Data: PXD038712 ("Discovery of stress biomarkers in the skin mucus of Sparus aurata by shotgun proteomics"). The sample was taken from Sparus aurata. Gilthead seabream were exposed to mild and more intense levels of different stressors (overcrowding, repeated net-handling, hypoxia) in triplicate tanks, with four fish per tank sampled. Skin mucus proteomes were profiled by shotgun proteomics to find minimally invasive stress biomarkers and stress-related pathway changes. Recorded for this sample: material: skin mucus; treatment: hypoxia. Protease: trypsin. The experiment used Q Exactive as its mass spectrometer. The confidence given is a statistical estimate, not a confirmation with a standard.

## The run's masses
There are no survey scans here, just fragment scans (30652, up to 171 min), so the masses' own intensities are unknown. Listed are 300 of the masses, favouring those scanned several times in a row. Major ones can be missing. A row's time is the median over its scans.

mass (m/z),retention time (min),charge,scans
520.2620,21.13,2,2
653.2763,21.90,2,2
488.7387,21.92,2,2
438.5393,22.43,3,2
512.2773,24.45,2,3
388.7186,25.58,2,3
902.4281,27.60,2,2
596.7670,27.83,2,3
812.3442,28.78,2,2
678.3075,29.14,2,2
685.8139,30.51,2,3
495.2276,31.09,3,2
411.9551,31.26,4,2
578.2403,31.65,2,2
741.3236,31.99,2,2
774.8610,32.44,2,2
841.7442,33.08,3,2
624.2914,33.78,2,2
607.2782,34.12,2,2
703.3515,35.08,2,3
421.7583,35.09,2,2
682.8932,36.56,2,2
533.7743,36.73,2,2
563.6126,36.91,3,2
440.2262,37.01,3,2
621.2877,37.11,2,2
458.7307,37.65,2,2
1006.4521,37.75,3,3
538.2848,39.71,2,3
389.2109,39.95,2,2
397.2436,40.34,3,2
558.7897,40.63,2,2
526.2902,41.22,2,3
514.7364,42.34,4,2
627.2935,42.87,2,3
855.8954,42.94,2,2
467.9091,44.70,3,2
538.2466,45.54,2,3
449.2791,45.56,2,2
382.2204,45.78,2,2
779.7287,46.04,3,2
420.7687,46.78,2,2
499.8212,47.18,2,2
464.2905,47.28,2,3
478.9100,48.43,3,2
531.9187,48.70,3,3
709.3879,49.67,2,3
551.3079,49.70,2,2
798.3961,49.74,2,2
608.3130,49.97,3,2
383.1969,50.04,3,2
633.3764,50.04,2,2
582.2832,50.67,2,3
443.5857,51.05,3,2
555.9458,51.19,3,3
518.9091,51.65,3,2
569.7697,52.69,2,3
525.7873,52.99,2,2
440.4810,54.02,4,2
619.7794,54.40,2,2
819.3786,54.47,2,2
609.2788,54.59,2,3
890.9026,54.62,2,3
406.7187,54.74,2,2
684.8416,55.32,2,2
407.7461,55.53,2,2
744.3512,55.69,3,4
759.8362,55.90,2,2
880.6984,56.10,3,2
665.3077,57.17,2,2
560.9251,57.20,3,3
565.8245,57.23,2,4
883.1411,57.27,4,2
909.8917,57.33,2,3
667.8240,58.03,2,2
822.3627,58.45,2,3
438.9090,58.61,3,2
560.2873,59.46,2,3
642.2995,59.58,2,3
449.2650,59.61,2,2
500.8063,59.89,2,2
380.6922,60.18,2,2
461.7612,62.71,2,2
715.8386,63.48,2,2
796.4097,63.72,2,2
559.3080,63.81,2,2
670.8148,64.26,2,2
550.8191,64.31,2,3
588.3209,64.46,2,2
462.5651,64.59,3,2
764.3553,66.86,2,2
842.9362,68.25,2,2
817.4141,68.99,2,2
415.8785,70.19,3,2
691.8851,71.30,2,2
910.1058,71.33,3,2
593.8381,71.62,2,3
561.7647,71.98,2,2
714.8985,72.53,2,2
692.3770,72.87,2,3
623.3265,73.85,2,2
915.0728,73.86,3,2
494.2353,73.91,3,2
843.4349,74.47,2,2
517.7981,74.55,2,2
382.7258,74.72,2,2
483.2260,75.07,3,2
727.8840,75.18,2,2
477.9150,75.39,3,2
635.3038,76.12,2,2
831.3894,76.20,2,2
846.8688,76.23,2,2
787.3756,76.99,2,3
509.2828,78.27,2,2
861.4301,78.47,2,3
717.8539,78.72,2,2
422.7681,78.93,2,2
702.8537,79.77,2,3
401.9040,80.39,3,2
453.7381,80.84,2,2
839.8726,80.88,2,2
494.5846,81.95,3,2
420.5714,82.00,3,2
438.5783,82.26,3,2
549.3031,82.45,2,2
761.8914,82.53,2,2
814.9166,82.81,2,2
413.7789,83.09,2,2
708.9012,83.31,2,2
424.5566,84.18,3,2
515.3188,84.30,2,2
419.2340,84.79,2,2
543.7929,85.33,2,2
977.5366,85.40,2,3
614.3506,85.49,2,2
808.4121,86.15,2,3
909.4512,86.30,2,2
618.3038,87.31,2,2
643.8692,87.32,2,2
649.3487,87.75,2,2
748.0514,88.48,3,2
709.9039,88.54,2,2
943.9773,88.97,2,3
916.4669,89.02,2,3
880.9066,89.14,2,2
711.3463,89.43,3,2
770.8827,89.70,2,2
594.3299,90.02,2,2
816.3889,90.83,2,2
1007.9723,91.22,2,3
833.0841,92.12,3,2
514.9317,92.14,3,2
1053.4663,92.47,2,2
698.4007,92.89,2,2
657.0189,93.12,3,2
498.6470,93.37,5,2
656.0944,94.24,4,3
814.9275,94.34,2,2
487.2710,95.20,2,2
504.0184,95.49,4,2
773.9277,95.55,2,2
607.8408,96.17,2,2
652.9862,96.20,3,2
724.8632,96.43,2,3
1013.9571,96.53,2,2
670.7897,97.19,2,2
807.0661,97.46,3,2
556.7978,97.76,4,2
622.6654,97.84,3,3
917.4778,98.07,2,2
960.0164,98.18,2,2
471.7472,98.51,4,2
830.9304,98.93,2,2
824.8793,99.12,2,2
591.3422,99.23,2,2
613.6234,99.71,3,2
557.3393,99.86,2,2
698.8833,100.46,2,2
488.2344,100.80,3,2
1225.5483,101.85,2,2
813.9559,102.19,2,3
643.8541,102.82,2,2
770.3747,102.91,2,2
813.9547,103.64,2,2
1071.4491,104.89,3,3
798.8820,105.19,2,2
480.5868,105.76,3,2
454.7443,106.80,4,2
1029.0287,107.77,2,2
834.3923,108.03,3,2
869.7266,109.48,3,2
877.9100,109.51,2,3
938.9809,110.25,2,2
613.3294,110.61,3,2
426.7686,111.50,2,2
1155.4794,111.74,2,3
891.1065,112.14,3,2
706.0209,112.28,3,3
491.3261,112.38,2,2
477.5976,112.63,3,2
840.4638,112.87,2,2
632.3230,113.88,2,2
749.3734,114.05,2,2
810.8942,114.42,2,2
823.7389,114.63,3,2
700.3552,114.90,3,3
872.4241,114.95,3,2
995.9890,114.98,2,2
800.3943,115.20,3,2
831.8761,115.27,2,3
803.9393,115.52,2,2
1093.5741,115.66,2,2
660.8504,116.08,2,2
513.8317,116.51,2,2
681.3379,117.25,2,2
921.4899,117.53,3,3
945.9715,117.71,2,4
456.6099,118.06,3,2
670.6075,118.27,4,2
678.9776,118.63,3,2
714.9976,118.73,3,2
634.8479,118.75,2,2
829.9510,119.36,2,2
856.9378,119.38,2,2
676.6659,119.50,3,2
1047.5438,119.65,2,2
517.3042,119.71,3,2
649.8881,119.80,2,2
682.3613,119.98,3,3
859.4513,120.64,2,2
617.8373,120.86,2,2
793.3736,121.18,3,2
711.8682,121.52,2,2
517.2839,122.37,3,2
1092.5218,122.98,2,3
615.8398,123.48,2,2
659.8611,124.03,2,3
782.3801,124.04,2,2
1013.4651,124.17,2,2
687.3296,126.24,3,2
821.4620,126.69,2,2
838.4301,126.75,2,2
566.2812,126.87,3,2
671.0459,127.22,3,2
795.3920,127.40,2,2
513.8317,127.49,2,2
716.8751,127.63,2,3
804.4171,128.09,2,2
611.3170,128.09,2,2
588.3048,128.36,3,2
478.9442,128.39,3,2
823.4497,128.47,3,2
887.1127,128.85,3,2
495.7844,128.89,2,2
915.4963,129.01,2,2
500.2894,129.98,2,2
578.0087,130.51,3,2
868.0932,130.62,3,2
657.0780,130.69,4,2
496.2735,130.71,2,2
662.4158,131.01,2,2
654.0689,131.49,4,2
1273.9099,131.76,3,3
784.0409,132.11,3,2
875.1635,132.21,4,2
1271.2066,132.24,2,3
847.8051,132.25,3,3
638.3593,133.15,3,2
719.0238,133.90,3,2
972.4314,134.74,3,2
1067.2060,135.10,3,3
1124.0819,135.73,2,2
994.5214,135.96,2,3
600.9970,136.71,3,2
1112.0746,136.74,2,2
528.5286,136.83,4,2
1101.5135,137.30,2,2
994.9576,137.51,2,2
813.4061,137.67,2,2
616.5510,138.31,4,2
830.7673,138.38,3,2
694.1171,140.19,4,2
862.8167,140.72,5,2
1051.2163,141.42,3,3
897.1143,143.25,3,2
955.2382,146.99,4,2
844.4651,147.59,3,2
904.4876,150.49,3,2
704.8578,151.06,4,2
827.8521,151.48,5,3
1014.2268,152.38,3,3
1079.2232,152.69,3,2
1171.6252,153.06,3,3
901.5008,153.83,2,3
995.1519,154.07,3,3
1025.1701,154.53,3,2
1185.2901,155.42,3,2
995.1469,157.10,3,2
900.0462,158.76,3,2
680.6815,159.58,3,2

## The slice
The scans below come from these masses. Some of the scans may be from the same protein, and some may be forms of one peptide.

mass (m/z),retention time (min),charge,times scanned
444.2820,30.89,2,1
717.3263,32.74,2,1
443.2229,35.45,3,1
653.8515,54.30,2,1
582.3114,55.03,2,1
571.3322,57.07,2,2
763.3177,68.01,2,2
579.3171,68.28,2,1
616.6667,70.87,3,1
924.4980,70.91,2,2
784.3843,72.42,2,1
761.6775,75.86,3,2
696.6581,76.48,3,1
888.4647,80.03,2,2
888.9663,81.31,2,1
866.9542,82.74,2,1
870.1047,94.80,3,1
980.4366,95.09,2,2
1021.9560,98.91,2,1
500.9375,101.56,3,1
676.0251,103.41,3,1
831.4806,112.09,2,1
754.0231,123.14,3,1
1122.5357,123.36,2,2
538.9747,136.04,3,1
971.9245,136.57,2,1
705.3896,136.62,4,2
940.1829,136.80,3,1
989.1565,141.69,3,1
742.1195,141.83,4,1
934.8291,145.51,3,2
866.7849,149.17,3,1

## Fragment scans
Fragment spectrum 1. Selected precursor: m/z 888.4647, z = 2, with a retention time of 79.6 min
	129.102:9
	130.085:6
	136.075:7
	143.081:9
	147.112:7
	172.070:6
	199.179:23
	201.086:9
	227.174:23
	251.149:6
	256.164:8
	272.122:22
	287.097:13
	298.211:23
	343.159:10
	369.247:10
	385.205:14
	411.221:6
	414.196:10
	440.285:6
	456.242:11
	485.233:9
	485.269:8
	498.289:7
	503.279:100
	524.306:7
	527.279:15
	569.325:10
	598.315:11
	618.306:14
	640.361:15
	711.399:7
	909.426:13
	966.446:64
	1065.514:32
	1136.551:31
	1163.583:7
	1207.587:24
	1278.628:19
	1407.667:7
First choice: LLAAEAAAVGYQDPSTAK, 0.99
Peak annotations: {"y1-H2O": 129.10, "y1-NH3": 130.09, "Imm-Y": 136.08, "internal-AA": 143.08, "y1": 147.11, "a2": 199.18, "internal-AE": 201.09, "b2": 227.17, "internal-LAA": 256.16, "internal-AAE": 272.12, "b3": 298.21, "internal-AAEA": 343.16, "b4": 369.25, "internal-LAAE": 385.21, "y5-H2O": 485.27, "b5": 498.29, "y5": 503.28, "b6": 569.33, "y6": 618.31, "b7": 640.36, "b8": 711.40, "y8": 909.43, "y9": 966.45, "y10": 1065.51, "y11": 1136.55, "y12": 1207.59, "y13": 1278.63, "y14": 1407.67}

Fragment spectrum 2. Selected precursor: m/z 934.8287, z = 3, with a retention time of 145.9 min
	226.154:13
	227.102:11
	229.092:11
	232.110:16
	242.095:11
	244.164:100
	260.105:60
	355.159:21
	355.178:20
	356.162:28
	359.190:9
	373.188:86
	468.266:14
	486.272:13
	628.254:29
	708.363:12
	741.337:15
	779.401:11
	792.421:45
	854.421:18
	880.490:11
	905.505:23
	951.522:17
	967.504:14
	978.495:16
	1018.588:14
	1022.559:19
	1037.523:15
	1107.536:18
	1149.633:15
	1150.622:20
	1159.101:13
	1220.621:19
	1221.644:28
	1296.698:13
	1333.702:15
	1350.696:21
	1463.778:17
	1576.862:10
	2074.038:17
First choice: QMLLPEQSADLLLEAQAATGHIIDPK, 0.99
Peak annotations: {"y2-H2O": 226.15, "internal-PE": 227.10, "a2": 232.11, "b2-H2O": 242.10, "y2": 244.16, "b2": 260.11, "internal-PEQ": 355.16, "b3-H2O": 355.18, "b3-NH3": 356.16, "y3": 359.19, "b3": 373.19, "b4-H2O": 468.27, "b4": 486.27, "internal-PEQSAD": 628.25, "y8": 880.49, "y9": 951.52, "y10": 1022.56, "y11": 1150.62, "y22(2+)": 1159.10, "y12": 1221.64, "y13": 1350.70, "y14": 1463.78, "y15": 1576.86}

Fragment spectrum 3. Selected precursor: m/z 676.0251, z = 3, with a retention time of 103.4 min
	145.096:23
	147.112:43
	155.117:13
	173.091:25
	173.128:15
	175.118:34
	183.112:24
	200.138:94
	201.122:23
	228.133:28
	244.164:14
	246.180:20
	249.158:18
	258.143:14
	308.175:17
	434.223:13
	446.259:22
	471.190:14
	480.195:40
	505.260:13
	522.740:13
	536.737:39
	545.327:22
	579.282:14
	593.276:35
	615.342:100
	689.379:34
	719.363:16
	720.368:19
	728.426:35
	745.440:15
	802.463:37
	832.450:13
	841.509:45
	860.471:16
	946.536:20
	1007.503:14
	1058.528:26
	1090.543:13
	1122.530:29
First choice: C[Carbamidomethyl]KTESHTDLILLPITER, 0.90
Peak annotations: {"y1": 175.12, "y5(2+)": 308.18, "b8-H2O(2+)": 471.19, "b8(2+)": 480.20, "b9(2+)": 536.74, "b10(2+)": 593.28, "y5": 615.34, "y6": 728.43, "y7": 841.51}
Further peaks fit a co-eluting peptide: NLDM[Oxidation]DSIVAEVK/2 at m/z 675.33, with y1 147.11, b2 228.13, y2 246.18, y4 446.26, y5 545.33, y7 745.44, y8 860.47, y9 1007.50, y10 1122.53

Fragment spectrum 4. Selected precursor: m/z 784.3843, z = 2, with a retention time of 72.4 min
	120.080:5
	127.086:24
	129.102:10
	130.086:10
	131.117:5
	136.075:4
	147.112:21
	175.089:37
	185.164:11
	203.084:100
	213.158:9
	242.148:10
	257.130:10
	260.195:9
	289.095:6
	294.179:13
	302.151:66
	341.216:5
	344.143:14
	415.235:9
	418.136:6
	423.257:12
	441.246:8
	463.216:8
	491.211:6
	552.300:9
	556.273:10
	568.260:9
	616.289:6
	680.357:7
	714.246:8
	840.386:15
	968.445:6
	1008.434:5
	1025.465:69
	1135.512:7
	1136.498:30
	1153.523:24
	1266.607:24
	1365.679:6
First choice: AMVLQGQC[Carbamidomethyl]QEYLK, 0.99
Peak annotations: {"y1-H2O": 129.10, "y1-NH3": 130.09, "Imm-Y": 136.08, "y1": 147.11, "a2": 175.09, "internal-VL-CO": 185.16, "b2": 203.08, "internal-VL": 213.16, "internal-LQ": 242.15, "y2": 260.20, "internal-QC[Carbamidomethyl]": 289.10, "b3": 302.15, "internal-VLQ": 341.22, "b4": 415.24, "internal-C[Carbamidomethyl]QE": 418.14, "y3": 423.26, "y4": 552.30, "y9-H2O(2+)": 568.26, "y5": 680.36, "y6": 840.39, "y7": 968.45, "y8-NH3": 1008.43, "y8": 1025.47, "y9-H2O": 1135.51, "y9-NH3": 1136.50, "y9": 1153.52, "y10": 1266.61, "y11": 1365.68}

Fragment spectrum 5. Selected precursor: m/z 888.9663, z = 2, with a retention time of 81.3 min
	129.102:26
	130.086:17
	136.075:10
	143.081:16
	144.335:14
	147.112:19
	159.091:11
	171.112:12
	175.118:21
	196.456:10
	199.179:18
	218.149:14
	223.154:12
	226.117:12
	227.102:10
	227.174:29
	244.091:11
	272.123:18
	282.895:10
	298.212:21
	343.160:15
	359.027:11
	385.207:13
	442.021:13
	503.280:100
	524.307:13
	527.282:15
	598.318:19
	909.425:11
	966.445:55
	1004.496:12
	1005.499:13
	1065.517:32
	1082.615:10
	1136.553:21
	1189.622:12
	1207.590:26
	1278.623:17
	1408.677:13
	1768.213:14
First choice: LLAAEAAAVGYQDPSTAK isolated at M+1, 0.90
Peak annotations: {"y1-H2O": 129.10, "y1-NH3": 130.09, "Imm-Y": 136.08, "internal-AA": 143.08, "y1": 147.11, "internal-AV": 171.11, "a2": 199.18, "y2": 218.15, "b2": 227.17, "internal-QD": 244.09, "internal-AAE": 272.12, "b3": 298.21, "internal-AAEA": 343.16, "internal-LAAE": 385.21, "y5": 503.28, "y8": 909.43, "y9": 966.45, "y10": 1065.52, "y11": 1136.55, "y12": 1207.59, "y13": 1278.62}

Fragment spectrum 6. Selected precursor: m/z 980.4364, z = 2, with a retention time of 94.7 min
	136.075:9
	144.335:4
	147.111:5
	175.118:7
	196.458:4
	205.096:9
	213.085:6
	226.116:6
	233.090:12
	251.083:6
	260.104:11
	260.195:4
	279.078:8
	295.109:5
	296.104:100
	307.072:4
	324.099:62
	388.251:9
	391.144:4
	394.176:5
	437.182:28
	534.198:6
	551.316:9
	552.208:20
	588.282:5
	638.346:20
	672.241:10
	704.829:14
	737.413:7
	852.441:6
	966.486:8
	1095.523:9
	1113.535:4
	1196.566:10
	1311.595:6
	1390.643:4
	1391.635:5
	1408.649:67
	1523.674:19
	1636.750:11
First choice: C[Carbamidomethyl]YLDPDTENDVSYGALK, 0.99
Peak annotations: {"Imm-Y": 136.08, "y1": 147.11, "internal-DP": 213.09, "y2": 260.20, "a2": 296.10, "b2": 324.10, "y4": 388.25, "b3": 437.18, "b4-H2O": 534.20, "y5": 551.32, "b4": 552.21, "y6": 638.35, "internal-PDTEND": 672.24, "y13(2+)": 704.83, "y7": 737.41, "y8": 852.44, "y9": 966.49, "y10": 1095.52, "y11": 1196.57, "y12": 1311.60, "y13-H2O": 1390.64, "y13-NH3": 1391.64, "y13": 1408.65, "y14": 1523.67, "y15": 1636.75}

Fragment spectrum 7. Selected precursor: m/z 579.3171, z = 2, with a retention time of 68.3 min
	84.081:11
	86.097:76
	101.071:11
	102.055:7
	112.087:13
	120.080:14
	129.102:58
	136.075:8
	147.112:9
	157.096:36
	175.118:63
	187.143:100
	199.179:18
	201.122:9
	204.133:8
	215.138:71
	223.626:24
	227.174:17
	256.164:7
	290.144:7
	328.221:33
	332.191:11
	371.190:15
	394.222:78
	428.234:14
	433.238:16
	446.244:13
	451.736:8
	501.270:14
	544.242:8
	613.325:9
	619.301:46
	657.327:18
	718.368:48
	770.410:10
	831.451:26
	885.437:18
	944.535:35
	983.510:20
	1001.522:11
First choice: GVVDILDRDR, 0.99
Peak annotations: {"Imm-L/I": 86.10, "Imm-R-NH3": 112.09, "a2": 129.10, "b2": 157.10, "y1": 175.12, "internal-IL-CO": 199.18, "internal-IL": 227.17, "b3": 256.16, "y2": 290.14, "b4": 371.19, "y6(2+)": 394.22, "y3-H2O": 428.23, "y3": 446.24, "y7(2+)": 451.74, "y8(2+)": 501.27, "y4-NH3": 544.24, "y5-NH3": 657.33, "y6-NH3": 770.41, "y7-NH3": 885.44, "b9": 983.51, "y8": 1001.52}
Further peaks fit a co-eluting peptide: TILLVGETGAGK/2 at m/z 579.84, with y1 147.11, y2 204.13, b2 215.14, b3 328.22, y4 332.19, y5 433.24, y7 619.30, y8 718.37, y9 831.45, y10 944.54

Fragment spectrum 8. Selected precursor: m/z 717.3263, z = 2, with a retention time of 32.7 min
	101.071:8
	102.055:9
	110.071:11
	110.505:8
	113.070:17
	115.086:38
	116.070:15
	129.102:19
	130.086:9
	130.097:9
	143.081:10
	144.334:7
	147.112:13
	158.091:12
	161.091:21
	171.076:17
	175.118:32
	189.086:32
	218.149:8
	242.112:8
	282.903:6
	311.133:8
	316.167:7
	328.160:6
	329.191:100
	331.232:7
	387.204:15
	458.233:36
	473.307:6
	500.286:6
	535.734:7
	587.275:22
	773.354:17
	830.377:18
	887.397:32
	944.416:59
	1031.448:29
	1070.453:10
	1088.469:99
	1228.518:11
First choice: STRGSGGGWEEPGR isolated at M+1, 0.90
Peak annotations: {"Imm-E": 102.06, "y1-NH3": 158.09, "a2": 161.09, "b2-H2O": 171.08, "y1": 175.12, "b2": 189.09, "b3-NH3": 328.16, "y3": 329.19, "y4": 458.23, "y11-H2O(2+)": 535.73, "y5": 587.28, "y6": 773.35, "y7": 830.38, "y8": 887.40, "y9": 944.42, "y10": 1031.45, "y11-H2O": 1070.45, "y11": 1088.47}

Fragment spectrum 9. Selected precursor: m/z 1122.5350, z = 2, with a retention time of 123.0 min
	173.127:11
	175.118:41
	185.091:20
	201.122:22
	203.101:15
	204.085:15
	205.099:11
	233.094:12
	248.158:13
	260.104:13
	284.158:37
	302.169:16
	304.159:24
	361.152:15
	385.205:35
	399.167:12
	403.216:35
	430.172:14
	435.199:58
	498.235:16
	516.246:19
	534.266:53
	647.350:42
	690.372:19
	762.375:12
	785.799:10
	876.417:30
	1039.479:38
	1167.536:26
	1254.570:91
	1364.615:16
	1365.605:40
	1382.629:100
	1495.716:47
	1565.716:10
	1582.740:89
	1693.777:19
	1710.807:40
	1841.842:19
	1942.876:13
First choice: TTVTMQSIQSQYNDIVMER, 0.99
Peak annotations: {"internal-TV-CO": 173.13, "y1": 175.12, "b2-H2O": 185.09, "internal-TV": 201.12, "b2": 203.10, "internal-TM-CO": 205.10, "internal-TM": 233.09, "internal-MQ": 260.10, "b3-H2O": 284.16, "b3": 302.17, "y2": 304.16, "internal-TMQ": 361.15, "b4-H2O": 385.21, "b4": 403.22, "y3": 435.20, "b5-H2O": 516.25, "y4": 534.27, "y5": 647.35, "y6": 762.38, "y7": 876.42, "y8": 1039.48, "y9": 1167.54, "y10": 1254.57, "y11-H2O": 1364.62, "y11-NH3": 1365.61, "y11": 1382.63, "y12": 1495.72, "y13-NH3": 1565.72, "y13": 1582.74, "y15": 1841.84, "y16": 1942.88}

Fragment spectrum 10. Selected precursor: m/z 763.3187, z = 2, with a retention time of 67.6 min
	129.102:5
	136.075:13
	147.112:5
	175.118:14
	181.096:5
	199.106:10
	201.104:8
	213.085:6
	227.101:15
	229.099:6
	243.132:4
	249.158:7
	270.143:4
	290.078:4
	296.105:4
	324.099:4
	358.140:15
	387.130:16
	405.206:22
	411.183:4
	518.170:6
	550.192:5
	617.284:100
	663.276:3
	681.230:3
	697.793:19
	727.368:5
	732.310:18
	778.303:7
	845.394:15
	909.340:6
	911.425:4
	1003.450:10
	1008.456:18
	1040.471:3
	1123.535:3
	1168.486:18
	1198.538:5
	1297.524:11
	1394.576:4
First choice: MPEC[Carbamidomethyl]YLDPDTER, 0.99
Peak annotations: {"Imm-Y": 136.08, "y1": 175.12, "internal-PE-CO": 199.11, "a2": 201.10, "internal-DP": 213.09, "internal-PE": 227.10, "b2": 229.10, "internal-EC[Carbamidomethyl]": 290.08, "internal-C[Carbamidomethyl]Y-CO": 296.11, "internal-C[Carbamidomethyl]Y": 324.10, "b3": 358.14, "internal-PEC[Carbamidomethyl]": 387.13, "y3": 405.21, "b4": 518.17, "internal-PEC[Carbamidomethyl]Y": 550.19, "y5": 617.28, "internal-PEC[Carbamidomethyl]YL": 663.28, "b5": 681.23, "y11(2+)": 697.79, "y6": 732.31, "internal-PEC[Carbamidomethyl]YLD": 778.30, "y7": 845.39, "b7": 909.34, "y8": 1008.46, "y9": 1168.49, "y10": 1297.52, "y11": 1394.58}

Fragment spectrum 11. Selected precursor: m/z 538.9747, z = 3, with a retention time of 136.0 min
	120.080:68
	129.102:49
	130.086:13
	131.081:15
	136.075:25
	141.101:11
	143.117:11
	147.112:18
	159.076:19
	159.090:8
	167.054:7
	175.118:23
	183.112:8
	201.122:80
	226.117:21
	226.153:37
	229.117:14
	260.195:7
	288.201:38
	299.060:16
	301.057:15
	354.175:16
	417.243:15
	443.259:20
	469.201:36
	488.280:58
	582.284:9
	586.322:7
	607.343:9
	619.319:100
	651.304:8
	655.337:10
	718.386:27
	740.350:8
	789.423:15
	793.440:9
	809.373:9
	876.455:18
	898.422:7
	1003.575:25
First choice: DLSAPKPLSVFEALK, 0.90
Peak annotations: {"Imm-F": 120.08, "y1-H2O": 129.10, "y1-NH3": 130.09, "y1": 147.11, "a2": 201.12, "b2": 229.12, "y2": 260.20, "y5": 607.34, "y7": 793.44, "y9": 1003.58}

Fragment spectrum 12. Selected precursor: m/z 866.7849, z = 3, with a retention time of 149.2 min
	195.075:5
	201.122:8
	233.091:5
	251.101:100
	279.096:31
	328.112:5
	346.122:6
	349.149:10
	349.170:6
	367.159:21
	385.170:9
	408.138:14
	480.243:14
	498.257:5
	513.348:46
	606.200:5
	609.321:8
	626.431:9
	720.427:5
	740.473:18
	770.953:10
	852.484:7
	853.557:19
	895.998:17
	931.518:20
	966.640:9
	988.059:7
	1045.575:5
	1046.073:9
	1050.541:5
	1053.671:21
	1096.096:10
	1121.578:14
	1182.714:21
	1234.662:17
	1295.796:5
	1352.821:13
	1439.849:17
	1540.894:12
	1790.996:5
First choice: DYETDLASYTSGLESLLNIPIKR, 0.99
Peak annotations: {"internal-SL": 201.12, "a2": 251.10, "b2": 279.10, "internal-ETD-H2O": 328.11, "internal-ETD": 346.12, "b3": 408.14, "y4": 513.35, "b5-H2O": 606.20, "y5": 626.43, "y13(2+)": 720.43, "y6": 740.47, "y14(2+)": 770.95, "y15(2+)": 852.48, "y7": 853.56, "y16(2+)": 896.00, "y17(2+)": 931.52, "y8": 966.64, "y18(2+)": 988.06, "y19(2+)": 1045.58, "y19(2+) isotope": 1046.07, "y9": 1053.67, "y20(2+)": 1096.10, "y10": 1182.71, "y11": 1295.80, "y12": 1352.82, "y13": 1439.85, "y14": 1540.89, "y16": 1791.00}

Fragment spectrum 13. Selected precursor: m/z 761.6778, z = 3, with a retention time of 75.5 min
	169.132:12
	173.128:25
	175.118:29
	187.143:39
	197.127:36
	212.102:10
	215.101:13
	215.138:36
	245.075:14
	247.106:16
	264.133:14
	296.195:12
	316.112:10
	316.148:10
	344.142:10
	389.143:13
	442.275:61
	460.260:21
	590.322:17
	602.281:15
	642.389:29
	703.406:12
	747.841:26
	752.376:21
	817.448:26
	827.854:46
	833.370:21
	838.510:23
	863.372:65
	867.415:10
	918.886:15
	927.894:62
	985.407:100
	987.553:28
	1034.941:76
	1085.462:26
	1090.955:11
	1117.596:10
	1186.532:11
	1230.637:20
First choice: LTVDEAC[Carbamidomethyl]YQGVVDEEDRER, 0.99
Peak annotations: {"y1": 175.12, "a2": 187.14, "b2-H2O": 197.13, "internal-VD": 215.10, "b2": 215.14, "internal-DE": 245.08, "b3-H2O": 296.20, "internal-DEA": 316.11, "internal-TVD": 316.15, "internal-VDE": 344.14, "y3": 460.26, "y10(2+)": 602.28, "y12(2+)": 747.84, "y13(2+)": 827.85, "y6": 833.37, "y14(2+)": 863.37, "y15-H2O(2+)": 918.89, "y15(2+)": 927.89, "y16(2+)": 985.41, "y17(2+)": 1034.94, "y18(2+)": 1085.46, "y10-NH3": 1186.53}

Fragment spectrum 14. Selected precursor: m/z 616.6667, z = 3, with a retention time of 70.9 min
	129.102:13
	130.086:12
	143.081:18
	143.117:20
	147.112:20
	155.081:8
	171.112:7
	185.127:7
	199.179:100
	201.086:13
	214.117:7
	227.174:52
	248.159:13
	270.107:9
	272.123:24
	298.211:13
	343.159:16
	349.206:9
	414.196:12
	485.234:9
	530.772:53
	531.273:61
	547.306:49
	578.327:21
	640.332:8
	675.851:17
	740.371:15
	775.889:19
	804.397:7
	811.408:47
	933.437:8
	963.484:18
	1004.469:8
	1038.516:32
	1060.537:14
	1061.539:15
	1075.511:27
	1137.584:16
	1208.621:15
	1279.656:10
First choice: LLAAEAAAVGYRDPTTTK, 0.99
Peak annotations: {"y1-H2O": 129.10, "y1-NH3": 130.09, "internal-AA": 143.08, "internal-AV-CO": 143.12, "y1": 147.11, "internal-AV": 171.11, "internal-LA": 185.13, "a2": 199.18, "internal-AE": 201.09, "internal-AAA": 214.12, "b2": 227.17, "y2": 248.16, "internal-AAE": 272.12, "b3": 298.21, "internal-AAEA": 343.16, "y3": 349.21, "y5": 547.31, "y12(2+)": 640.33, "y13(2+)": 675.85, "y14(2+)": 740.37, "y15(2+)": 775.89, "y16(2+)": 811.41, "y8-H2O": 963.48, "y9": 1038.52, "y10": 1137.58, "y11": 1208.62, "y12": 1279.66}

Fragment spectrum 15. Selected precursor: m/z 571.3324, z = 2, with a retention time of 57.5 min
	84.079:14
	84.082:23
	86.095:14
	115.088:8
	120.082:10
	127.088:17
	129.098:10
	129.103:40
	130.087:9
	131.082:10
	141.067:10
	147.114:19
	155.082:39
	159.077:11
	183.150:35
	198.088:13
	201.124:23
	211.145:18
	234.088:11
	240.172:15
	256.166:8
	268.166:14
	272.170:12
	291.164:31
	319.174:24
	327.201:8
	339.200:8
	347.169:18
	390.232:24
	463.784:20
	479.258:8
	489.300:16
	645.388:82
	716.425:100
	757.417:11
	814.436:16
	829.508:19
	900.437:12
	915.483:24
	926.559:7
First choice: GTGPIAGVVVGSK, 0.99
Peak annotations: {"Imm-K-NH3": 84.08, "Imm-L/I": 86.10, "y1-NH3": 130.09, "a2": 131.08, "b2-H2O": 141.07, "y1": 147.11, "b2": 159.08, "b3-H2O": 198.09, "y3": 291.16, "internal-AGVV": 327.20, "internal-GPIA": 339.20, "y4": 390.23, "y10(2+)": 463.78, "b6-H2O": 479.26, "y5": 489.30, "y7": 645.39, "y8": 716.43, "y9": 829.51, "y10": 926.56}

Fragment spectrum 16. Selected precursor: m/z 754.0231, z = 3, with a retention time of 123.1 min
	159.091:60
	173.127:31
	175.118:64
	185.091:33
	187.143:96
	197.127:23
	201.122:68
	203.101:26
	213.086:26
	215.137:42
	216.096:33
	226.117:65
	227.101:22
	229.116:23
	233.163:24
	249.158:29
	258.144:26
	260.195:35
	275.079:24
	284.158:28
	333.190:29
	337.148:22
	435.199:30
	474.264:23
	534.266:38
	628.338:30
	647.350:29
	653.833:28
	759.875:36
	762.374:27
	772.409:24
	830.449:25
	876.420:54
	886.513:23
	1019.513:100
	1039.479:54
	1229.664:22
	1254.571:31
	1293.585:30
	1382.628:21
Relative to scan 9, the neutral mass is about 15.99 Da heavier. The peaks in common include scan 9's y3, y4, y5, y6, y7, y8, y10 and y11.
First choice: TTVTM[Oxidation]QSIQSQYNDIVMER, 0.99
Peak annotations: {"y1": 175.12, "b2-H2O": 185.09, "b2": 203.10, "b3-H2O": 284.16, "y3": 435.20, "y4": 534.27, "y5": 647.35, "y6": 762.37, "y7": 876.42, "y8": 1039.48, "y10": 1254.57, "y11": 1382.63}

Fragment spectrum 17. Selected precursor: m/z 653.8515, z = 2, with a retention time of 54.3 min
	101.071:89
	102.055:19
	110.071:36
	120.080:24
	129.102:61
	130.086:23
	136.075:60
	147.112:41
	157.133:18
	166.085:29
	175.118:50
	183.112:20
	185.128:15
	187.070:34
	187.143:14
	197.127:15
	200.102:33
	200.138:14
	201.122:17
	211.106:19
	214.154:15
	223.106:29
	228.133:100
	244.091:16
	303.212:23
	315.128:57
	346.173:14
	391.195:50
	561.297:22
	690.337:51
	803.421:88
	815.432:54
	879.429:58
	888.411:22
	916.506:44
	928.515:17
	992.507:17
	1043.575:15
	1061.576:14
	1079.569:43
First choice: LNYLLEEEKR, 0.99
Peak annotations: {"Imm-E": 102.06, "Imm-Y": 136.08, "y1": 175.12, "a2": 200.14, "b2-NH3": 211.11, "b2": 228.13, "y2": 303.21, "b3": 391.20, "y4": 561.30, "y5": 690.34, "y6": 803.42, "y7": 916.51, "y8": 1079.57}

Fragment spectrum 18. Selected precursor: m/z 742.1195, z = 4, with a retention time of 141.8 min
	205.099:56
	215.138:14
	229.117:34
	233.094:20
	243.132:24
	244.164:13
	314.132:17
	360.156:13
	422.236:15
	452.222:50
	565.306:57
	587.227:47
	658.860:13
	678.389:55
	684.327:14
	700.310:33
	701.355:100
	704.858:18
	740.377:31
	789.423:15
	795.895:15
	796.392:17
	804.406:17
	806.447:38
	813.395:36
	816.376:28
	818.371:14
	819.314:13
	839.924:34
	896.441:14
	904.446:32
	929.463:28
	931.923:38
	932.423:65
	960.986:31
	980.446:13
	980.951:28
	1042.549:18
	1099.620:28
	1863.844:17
First choice: TMPTDSADLLLEAQAATGHIIDPTNNQK, 0.90
Peak annotations: {"a2": 205.10, "b2": 233.09, "internal-PTD": 314.13, "internal-PTDSAD": 587.23, "y6-NH3": 684.33, "y6": 701.36, "y13(2+)": 704.86, "y14(2+)": 740.38, "y15-NH3(2+)": 795.90, "y15-NH3(2+) isotope": 796.39, "y15(2+)": 804.41, "y7": 816.38, "b8": 819.31, "y16(2+)": 839.92, "y17(2+)": 904.45, "y8": 929.46, "y18(2+)": 960.99, "y9": 1042.55}

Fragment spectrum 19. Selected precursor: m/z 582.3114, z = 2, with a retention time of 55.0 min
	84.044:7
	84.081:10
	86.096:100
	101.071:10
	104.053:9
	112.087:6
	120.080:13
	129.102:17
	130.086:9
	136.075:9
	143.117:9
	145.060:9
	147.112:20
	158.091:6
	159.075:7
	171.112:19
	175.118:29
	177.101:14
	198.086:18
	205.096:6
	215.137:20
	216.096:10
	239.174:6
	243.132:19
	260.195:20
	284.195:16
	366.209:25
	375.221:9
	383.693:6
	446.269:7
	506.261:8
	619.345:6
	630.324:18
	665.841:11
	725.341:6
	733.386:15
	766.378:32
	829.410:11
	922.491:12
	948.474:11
First choice: GFIDRETGLR, 0.90
Peak annotations: {"Imm-E-H2O": 84.04, "Imm-L/I": 86.10, "Imm-R-NH3": 112.09, "Imm-F": 120.08, "y1-NH3": 158.09, "y1": 175.12, "a2": 177.10, "b2": 205.10, "y6(2+)": 366.21, "y4": 446.27, "y7-NH3": 829.41}

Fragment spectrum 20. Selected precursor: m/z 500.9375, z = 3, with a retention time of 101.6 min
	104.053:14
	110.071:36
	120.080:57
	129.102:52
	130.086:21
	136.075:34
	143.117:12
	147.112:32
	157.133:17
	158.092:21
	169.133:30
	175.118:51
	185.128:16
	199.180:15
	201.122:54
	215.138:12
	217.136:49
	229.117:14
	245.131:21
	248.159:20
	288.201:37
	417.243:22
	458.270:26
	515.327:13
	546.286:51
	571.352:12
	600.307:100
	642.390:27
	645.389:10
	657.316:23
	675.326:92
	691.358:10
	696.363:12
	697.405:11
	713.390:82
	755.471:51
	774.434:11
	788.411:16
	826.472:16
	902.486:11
First choice: NTRIDLLEEELR, 0.99
Peak annotations: {"y1-NH3": 158.09, "y1": 175.12, "internal-ID-CO": 201.12, "internal-ID": 229.12, "y2": 288.20, "y3": 417.24, "y4": 546.29, "b5": 600.31, "y5-H2O": 657.32, "y5": 675.33, "b6-NH3": 696.36, "b6": 713.39, "y6": 788.41, "b7": 826.47}
Further peaks fit a co-eluting peptide: IMLALPSVR/2 at m/z 500.30, with b2 245.13, y4 458.27, y5 571.35, y6 642.39, y7 755.47

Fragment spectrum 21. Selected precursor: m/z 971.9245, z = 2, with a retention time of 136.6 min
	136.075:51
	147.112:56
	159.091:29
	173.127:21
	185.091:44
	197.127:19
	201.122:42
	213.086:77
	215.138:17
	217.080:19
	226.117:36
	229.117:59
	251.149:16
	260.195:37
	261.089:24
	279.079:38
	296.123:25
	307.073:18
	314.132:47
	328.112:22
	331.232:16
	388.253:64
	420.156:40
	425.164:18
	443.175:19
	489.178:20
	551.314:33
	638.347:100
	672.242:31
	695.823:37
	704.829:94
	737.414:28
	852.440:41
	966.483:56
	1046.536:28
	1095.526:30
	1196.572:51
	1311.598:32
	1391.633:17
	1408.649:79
Compared with scan 6, the neutral mass is about 17.02 Da lighter. Recurring here: that scan's y7, y8, y9, y10, y11, y12, y13 and y13(2+). Shifted by that mass: scan 6's b2 to 307.07, b3 to 420.16.
First choice: C[Pyro-carbamidomethyl]YLDPDTENDVSYGALK, 0.75; else none of these, 0.25
Peak annotations: {"Imm-Y": 136.08, "y1": 147.11, "internal-DP-CO": 185.09, "internal-LD-CO": 201.12, "internal-DP": 213.09, "internal-DT": 217.08, "internal-LD": 229.12, "y2": 260.20, "a2": 279.08, "internal-PDT-H2O": 296.12, "b2": 307.07, "internal-PDT": 314.13, "internal-DPD": 328.11, "y3": 331.23, "y4": 388.25, "b3": 420.16, "internal-PDTE": 443.18, "y5": 551.31, "y6": 638.35, "internal-PDTEND": 672.24, "y13-H2O(2+)": 695.82, "y13(2+)": 704.83, "y7": 737.41, "y8": 852.44, "y9": 966.48, "y10": 1095.53, "y11": 1196.57, "y12": 1311.60, "y13-NH3": 1391.63, "y13": 1408.65}

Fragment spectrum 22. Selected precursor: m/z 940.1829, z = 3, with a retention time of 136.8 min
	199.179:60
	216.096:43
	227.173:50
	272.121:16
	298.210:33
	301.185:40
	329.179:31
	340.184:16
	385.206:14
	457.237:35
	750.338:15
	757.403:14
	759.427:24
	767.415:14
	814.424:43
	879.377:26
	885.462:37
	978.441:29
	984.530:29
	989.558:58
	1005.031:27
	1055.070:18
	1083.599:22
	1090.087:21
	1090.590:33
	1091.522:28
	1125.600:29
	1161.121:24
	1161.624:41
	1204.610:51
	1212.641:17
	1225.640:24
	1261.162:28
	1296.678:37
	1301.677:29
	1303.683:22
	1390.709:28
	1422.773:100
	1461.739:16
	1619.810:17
Compared with scan 14, this peptide measures about 970.55 Da heavier. Shared peaks include scan 14's b2 and b3. Shifted by that mass, divided by the ion's charge: that scan's y12(2+) to 1125.60 (y21(2+) here), y13(2+) to 1161.12 (y22(2+) here), y14(2+) to 1225.64 (y23(2+) here), y15(2+) to 1261.16 (y24(2+) here), y16(2+) to 1296.68 (y25(2+) here).
First choice: LLAAEAAAVGYRDPTTTKPLSVFEAVK, 0.90
Peak annotations: {"a2": 199.18, "b2": 227.17, "internal-AAE": 272.12, "b3": 298.21, "internal-LAAE": 385.21, "y14(2+)": 759.43, "y9": 989.56, "y18(2+)": 1005.03, "b21-H2O(2+)": 1055.07, "y20(2+)": 1090.09, "y20(2+) isotope": 1090.59, "y21(2+)": 1125.60, "y22(2+)": 1161.12, "y22(2+) isotope": 1161.62, "y23(2+)": 1225.64, "y24(2+)": 1261.16, "y25(2+)": 1296.68, "b13": 1301.68}

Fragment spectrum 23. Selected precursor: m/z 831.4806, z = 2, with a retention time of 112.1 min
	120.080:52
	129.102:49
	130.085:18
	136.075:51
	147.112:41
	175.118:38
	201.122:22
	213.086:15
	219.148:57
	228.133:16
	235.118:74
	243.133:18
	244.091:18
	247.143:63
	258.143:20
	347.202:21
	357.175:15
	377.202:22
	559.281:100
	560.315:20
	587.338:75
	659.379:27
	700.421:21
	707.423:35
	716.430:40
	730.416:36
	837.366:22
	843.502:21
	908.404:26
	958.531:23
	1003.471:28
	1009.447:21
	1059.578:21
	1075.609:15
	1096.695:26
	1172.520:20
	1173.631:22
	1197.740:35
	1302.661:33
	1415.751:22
First choice: TEPHTGLLLLPITEK, 0.99
Peak annotations: {"y1-H2O": 129.10, "y1-NH3": 130.09, "y1": 147.11, "b2-H2O": 213.09, "y2-H2O": 258.14, "y3": 377.20, "y5": 587.34, "y6": 700.42, "y13-H2O(2+)": 707.42, "y13(2+)": 716.43, "b10": 1075.61, "y10": 1096.70, "y11": 1197.74}
Further peaks fit a co-eluting peptide: FVIENTDLAVANSIR/2 at m/z 831.45, with y1 175.12, b2 247.14, y5 560.32, y6 659.38, y7 730.42, y8 843.50, y9 958.53, y10 1059.58, y12 1302.66, y13 1415.75

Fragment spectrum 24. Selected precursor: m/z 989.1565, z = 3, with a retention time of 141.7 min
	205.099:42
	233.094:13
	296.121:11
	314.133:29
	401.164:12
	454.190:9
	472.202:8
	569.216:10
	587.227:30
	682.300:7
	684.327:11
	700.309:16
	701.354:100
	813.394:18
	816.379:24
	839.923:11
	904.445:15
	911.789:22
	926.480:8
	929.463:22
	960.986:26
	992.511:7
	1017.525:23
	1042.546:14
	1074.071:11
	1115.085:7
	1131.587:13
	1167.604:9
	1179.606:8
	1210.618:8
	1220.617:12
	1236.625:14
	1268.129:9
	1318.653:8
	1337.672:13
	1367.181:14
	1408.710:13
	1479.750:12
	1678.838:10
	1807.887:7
Same neutral mass as scan 18, in a different charge state and at about the same time. Recurring here: scan 18's b2, y6, y7, y8, y9, y16(2+), y17(2+) and y18(2+).
First choice: TMPTDSADLLLEAQAATGHIIDPTNNQK, 0.99
Peak annotations: {"a2": 205.10, "b2": 233.09, "internal-PTD-H2O": 296.12, "internal-PTD": 314.13, "internal-PTDS": 401.16, "internal-PTDSA": 472.20, "internal-PTDSAD": 587.23, "y6-NH3": 684.33, "y6": 701.35, "y7": 816.38, "y16(2+)": 839.92, "y17(2+)": 904.45, "y26(3+)": 911.79, "y8": 929.46, "y18(2+)": 960.99, "y19(2+)": 1017.53, "y9": 1042.55, "y20(2+)": 1074.07, "y21(2+)": 1131.59, "y10": 1179.61, "y23(2+)": 1210.62, "y11": 1236.63, "y24(2+)": 1268.13, "y25(2+)": 1318.65, "y12": 1337.67, "y26(2+)": 1367.18, "y13": 1408.71, "y14": 1479.75, "y16": 1678.84, "y17": 1807.89}

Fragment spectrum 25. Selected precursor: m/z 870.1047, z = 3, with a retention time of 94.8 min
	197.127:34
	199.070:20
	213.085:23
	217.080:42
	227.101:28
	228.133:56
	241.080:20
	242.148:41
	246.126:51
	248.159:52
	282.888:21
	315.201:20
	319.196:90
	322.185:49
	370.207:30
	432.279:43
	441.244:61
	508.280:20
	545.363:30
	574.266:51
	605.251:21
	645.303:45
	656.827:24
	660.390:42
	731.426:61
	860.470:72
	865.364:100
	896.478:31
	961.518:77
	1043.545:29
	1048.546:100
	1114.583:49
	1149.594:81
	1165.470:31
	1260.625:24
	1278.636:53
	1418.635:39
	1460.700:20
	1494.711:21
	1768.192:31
First choice: AAVQAKPETFASEETSTEADLLATK, 0.99
Peak annotations: {"internal-SE-H2O": 199.07, "internal-SE": 217.08, "internal-PE": 227.10, "internal-VQ": 228.13, "b3": 242.15, "y2": 248.16, "y3": 319.20, "y6-NH3(2+)": 322.19, "b4": 370.21, "y4": 432.28, "b5": 441.24, "y5": 545.36, "b13-H2O(2+)": 656.83, "y6": 660.39, "y7": 731.43, "y8": 860.47, "b9": 896.48, "y9": 961.52, "b10": 1043.55, "y10": 1048.55, "b11": 1114.58, "y11": 1149.59, "y12-H2O": 1260.63, "y12": 1278.64, "y14": 1494.71}

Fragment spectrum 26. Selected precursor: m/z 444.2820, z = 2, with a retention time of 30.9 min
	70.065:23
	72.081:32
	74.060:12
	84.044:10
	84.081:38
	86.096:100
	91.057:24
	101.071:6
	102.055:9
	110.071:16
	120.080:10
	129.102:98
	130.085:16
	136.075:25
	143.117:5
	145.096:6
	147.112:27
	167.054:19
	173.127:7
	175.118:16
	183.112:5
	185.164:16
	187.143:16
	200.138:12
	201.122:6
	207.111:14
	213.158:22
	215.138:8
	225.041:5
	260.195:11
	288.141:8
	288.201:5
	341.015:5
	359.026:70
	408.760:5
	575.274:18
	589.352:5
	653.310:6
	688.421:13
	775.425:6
First choice: AKVDTLLK, 0.99
Peak annotations: {"Imm-V": 72.08, "Imm-T": 74.06, "Imm-K-NH3": 84.08, "Imm-L/I": 86.10, "y1-H2O": 129.10, "y1-NH3": 130.09, "y1": 147.11, "b2-NH3": 183.11, "b2": 200.14, "y2": 260.20, "y7(2+)": 408.76, "y5": 589.35, "y6": 688.42}

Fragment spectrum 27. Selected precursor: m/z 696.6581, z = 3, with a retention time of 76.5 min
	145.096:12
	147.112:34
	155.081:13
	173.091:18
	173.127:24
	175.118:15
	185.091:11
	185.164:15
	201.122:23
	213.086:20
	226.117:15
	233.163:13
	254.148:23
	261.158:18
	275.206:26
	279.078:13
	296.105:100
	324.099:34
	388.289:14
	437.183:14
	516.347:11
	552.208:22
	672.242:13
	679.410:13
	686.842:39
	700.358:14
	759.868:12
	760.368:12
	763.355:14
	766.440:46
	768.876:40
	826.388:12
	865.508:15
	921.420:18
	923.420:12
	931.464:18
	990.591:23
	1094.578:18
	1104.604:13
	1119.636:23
Against scan 6, the neutral mass is about 128.09 Da heavier. Recurring here: scan 6's b2, b3, b4 and y1. Moved by the same mass: that scan's y2 to 388.29 (y3 here), y4 to 516.35 (y5 here), y5 to 679.41 (y6 here), y6 to 766.44 (y7 here), y7 to 865.51 (y8 here).
First choice: C[Carbamidomethyl]YLDPDTENDVSYGALKK, 0.99
Peak annotations: {"y1": 147.11, "internal-DP-CO": 185.09, "internal-DP": 213.09, "y2": 275.21, "a2": 296.11, "b2": 324.10, "y3": 388.29, "b3": 437.18, "y5": 516.35, "b4": 552.21, "internal-PDTEND": 672.24, "y6": 679.41, "y14-H2O(2+)": 759.87, "y14-NH3(2+)": 760.37, "y7": 766.44, "y14(2+)": 768.88, "y15(2+)": 826.39, "y8": 865.51, "y10": 1094.58}

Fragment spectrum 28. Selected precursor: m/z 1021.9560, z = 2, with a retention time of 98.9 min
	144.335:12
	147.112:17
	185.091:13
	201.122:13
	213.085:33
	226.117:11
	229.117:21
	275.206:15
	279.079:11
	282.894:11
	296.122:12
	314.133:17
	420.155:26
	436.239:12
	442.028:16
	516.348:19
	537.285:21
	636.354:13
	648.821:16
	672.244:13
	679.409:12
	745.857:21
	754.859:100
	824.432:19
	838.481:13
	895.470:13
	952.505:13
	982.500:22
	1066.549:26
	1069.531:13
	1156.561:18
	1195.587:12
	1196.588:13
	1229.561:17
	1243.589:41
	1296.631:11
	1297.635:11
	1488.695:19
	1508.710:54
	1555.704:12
First choice: C[Pyro-carbamidomethyl]YLDPDTENDASYGALKK, 0.70; else none of these, 0.30
Peak annotations: {"y1": 147.11, "internal-DP-CO": 185.09, "internal-LD-CO": 201.12, "internal-DP": 213.09, "internal-LD": 229.12, "y2": 275.21, "a2": 279.08, "internal-PDT-H2O": 296.12, "internal-PDT": 314.13, "b3": 420.16, "y5": 516.35, "y12(2+)": 648.82, "internal-PDTEND": 672.24, "y6": 679.41, "y14-H2O(2+)": 745.86, "y14(2+)": 754.86, "y9": 952.51, "y10": 1066.55, "y11": 1195.59, "y11 isotope": 1196.59, "y12": 1296.63, "y12 isotope": 1297.64, "y14": 1508.71}

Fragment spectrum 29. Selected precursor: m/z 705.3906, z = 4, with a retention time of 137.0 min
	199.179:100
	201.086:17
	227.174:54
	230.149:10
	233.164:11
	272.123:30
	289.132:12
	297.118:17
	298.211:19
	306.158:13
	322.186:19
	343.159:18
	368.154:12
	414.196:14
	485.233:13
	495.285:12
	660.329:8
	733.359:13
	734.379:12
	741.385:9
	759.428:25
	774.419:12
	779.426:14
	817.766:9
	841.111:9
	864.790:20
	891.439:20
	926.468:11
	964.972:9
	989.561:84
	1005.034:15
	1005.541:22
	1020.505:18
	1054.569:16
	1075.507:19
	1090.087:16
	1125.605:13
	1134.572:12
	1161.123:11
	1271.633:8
The same neutral mass as scan 22, in a different charge state and at about the same time. Recurring here: that scan's b2, b3, y9, y14(2+), y18(2+), y20(2+), y21(2+) and y22(2+).
First choice: LLAAEAAAVGYRDPTTTKPLSVFEAVK, 0.90
Peak annotations: {"a2": 199.18, "internal-AE": 201.09, "b2": 227.17, "internal-TK": 230.15, "internal-AAE": 272.12, "b3": 298.21, "internal-AAEA": 343.16, "y9(2+)": 495.29, "b15-H2O(2+)": 741.39, "y14(2+)": 759.43, "y22(3+)": 774.42, "y7": 779.43, "y24(3+)": 841.11, "y25(3+)": 864.79, "y9": 989.56, "y18(2+)": 1005.03, "y18(2+) isotope": 1005.54, "y19(2+)": 1054.57, "y20(2+)": 1090.09, "y21(2+)": 1125.61, "y22(2+)": 1161.12}

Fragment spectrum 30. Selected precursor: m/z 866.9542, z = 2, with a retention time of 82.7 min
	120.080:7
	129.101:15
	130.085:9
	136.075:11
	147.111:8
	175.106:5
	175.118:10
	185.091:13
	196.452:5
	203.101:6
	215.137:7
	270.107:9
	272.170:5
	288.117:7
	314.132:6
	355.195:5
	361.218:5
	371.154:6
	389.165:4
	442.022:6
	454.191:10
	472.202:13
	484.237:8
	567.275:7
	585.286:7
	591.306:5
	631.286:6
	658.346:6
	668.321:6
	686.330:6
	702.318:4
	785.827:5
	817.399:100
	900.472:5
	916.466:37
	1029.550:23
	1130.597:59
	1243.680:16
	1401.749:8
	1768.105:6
First choice: TTEGTITLVPETESVR, 0.99
Peak annotations: {"a2": 175.11, "y1": 175.12, "b2-H2O": 185.09, "b2": 203.10, "internal-TI": 215.14, "internal-TEG-H2O": 270.11, "internal-TEG": 288.12, "b3-H2O": 314.13, "y3": 361.22, "b4-H2O": 371.15, "b4": 389.17, "b5-H2O": 472.20, "b6-H2O": 585.29, "y5": 591.31, "b7-H2O": 686.33, "y7": 817.40, "y8": 916.47, "y9": 1029.55, "y10": 1130.60, "y11": 1243.68, "y13": 1401.75}

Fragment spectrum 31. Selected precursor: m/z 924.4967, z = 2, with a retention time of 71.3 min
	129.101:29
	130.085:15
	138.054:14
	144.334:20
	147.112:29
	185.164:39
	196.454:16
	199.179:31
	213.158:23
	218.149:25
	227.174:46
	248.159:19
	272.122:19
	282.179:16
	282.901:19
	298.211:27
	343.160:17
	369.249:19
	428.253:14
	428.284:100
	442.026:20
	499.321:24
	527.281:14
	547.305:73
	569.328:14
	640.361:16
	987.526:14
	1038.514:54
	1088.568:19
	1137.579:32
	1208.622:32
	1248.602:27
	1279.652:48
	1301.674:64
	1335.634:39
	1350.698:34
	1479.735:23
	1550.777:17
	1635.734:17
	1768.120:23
Same neutral mass as scan 14, at another charge and at about the same time. Shared peaks include scan 14's b3, y1, y2, y5, y9, y10, y11 and y12.
First choice: LLAAEAAAVGYRDPTTTK, 0.99
Peak annotations: {"y1-H2O": 129.10, "y1-NH3": 130.09, "y1": 147.11, "a2": 199.18, "b2": 227.17, "y2": 248.16, "internal-AAE": 272.12, "b3": 298.21, "internal-AAEA": 343.16, "b4": 369.25, "y5": 547.31, "b6": 569.33, "b7": 640.36, "y9": 1038.51, "y10": 1137.58, "y11": 1208.62, "y12": 1279.65, "b13": 1301.67, "y13": 1350.70, "y14": 1479.74, "y15": 1550.78}

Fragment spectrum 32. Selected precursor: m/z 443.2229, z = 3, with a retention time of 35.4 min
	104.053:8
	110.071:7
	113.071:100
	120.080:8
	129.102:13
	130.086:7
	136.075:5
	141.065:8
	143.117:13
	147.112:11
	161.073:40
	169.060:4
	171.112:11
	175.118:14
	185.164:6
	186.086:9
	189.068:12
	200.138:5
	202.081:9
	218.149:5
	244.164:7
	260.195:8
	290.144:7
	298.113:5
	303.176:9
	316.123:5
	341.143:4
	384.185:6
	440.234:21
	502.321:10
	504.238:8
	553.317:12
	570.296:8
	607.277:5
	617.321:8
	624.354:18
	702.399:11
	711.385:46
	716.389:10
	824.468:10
First choice: GMGGSNLSAIHQR, 0.99
Peak annotations: {"Imm-M": 104.05, "Imm-H": 110.07, "a2": 161.07, "y1": 175.12, "b2": 189.07, "internal-SN": 202.08, "y2": 303.18, "internal-GGSN": 316.12, "y3": 440.23, "b11-H2O(2+)": 504.24, "y4": 553.32, "y11(2+)": 570.30, "y5": 624.35, "y6": 711.39, "y7": 824.47}

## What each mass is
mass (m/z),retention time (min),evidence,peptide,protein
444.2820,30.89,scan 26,AKVDTLLK,Desmoplakin b (A0A671W225)
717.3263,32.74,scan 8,STRGSGGGWEEPGR isolated at M+1,Desmoplakin b (A0A671W225)
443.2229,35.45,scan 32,GMGGSNLSAIHQR,Desmoplakin b (A0A671W225)
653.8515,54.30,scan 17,LNYLLEEEKR,Desmoplakin b (A0A671W225)
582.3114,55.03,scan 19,GFIDRETGLR,Desmoplakin b (A0A671W225)
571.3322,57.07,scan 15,GTGPIAGVVVGSK,Desmoplakin b (A0A671W225)
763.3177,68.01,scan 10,MPEC[Carbamidomethyl]YLDPDTER,Desmoplakin b (A0A671W225)
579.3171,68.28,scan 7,GVVDILDRDR,Desmoplakin b (A0A671W225)
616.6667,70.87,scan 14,LLAAEAAAVGYRDPTTTK,Desmoplakin b (A0A671W225)
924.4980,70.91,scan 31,LLAAEAAAVGYRDPTTTK,Desmoplakin b (A0A671W225)
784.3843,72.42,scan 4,AMVLQGQC[Carbamidomethyl]QEYLK,Desmoplakin b (A0A671W225)
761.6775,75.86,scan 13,LTVDEAC[Carbamidomethyl]YQGVVDEEDRER,Desmoplakin b (A0A671W225)
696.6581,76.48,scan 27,C[Carbamidomethyl]YLDPDTENDVSYGALKK,Desmoplakin b (A0A671W225)
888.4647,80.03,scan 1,LLAAEAAAVGYQDPSTAK,Desmoplakin b (A0A671W225)
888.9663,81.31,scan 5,LLAAEAAAVGYQDPSTAK isolated at M+1,Desmoplakin b (A0A671W225)
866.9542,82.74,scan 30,TTEGTITLVPETESVR,Uncharacterized LOC115576412 (A0A671WK44)
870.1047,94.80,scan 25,AAVQAKPETFASEETSTEADLLATK,Uncharacterized LOC115576412 (A0A671WK44)
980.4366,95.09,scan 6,C[Carbamidomethyl]YLDPDTENDVSYGALK,Desmoplakin b (A0A671W225)
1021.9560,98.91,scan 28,C[Pyro-carbamidomethyl]YLDPDTENDASYGALKK (uncertain),"Desmoplakin b (A0A671W225), if the peptide is right"
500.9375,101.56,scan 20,NTRIDLLEEELR,Desmoplakin b (A0A671W225)
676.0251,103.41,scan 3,C[Carbamidomethyl]KTESHTDLILLPITER,Desmoplakin b (A0A671W225)
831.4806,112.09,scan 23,TEPHTGLLLLPITEK,Desmoplakin b (A0A671W225)
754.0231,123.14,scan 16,TTVTM[Oxidation]QSIQSQYNDIVMER,Desmoplakin b (A0A671W225)
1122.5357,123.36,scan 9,TTVTMQSIQSQYNDIVMER,Desmoplakin b (A0A671W225)
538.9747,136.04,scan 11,DLSAPKPLSVFEALK,Desmoplakin b (A0A671W225)
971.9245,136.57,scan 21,C[Pyro-carbamidomethyl]YLDPDTENDVSYGALK (uncertain),"Desmoplakin b (A0A671W225), if the peptide is right"
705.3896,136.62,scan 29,LLAAEAAAVGYRDPTTTKPLSVFEAVK,Desmoplakin b (A0A671W225)
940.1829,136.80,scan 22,LLAAEAAAVGYRDPTTTKPLSVFEAVK,Desmoplakin b (A0A671W225)
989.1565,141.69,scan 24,TMPTDSADLLLEAQAATGHIIDPTNNQK,Desmoplakin b (A0A671W225)
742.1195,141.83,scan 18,TMPTDSADLLLEAQAATGHIIDPTNNQK,Desmoplakin b (A0A671W225)
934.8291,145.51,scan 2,QMLLPEQSADLLLEAQAATGHIIDPK,Desmoplakin b (A0A671W225)
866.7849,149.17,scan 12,DYETDLASYTSGLESLLNIPIKR,Desmoplakin b (A0A671W225)

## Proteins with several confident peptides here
- Scans 1, 2, 3, 4, 5, 6, 7, 8, 9, 10, 11, 12, 13, 14, 15, 16, 17, 18, 19, 20, 22, 23, 24, 26, 27, 29, 31 and 32: 23 peptides of Desmoplakin b (LOC115591463, A0A671W225). These scans cover residues 99-124, 195-208, 357-364, 1055-1077, 1126-1137, 1209-1218, 1290-1308, 1557-1575, 1901-1918, 1990-2002, 2052-2079, 2165-2179, 2305-2331, 2333-2342, 2384-2395, 2499-2524, 2744-2771, 2803-2817 and 2892-2908 of its 4676 residues. Scans 21 and 28 may belong here too.
- Scans 25 and 30: 2 peptides of Uncharacterized LOC115576412 (LOC115576412, A0A671WK44). These scans cover residues 732-747 and 958-982 of its 2113 residues.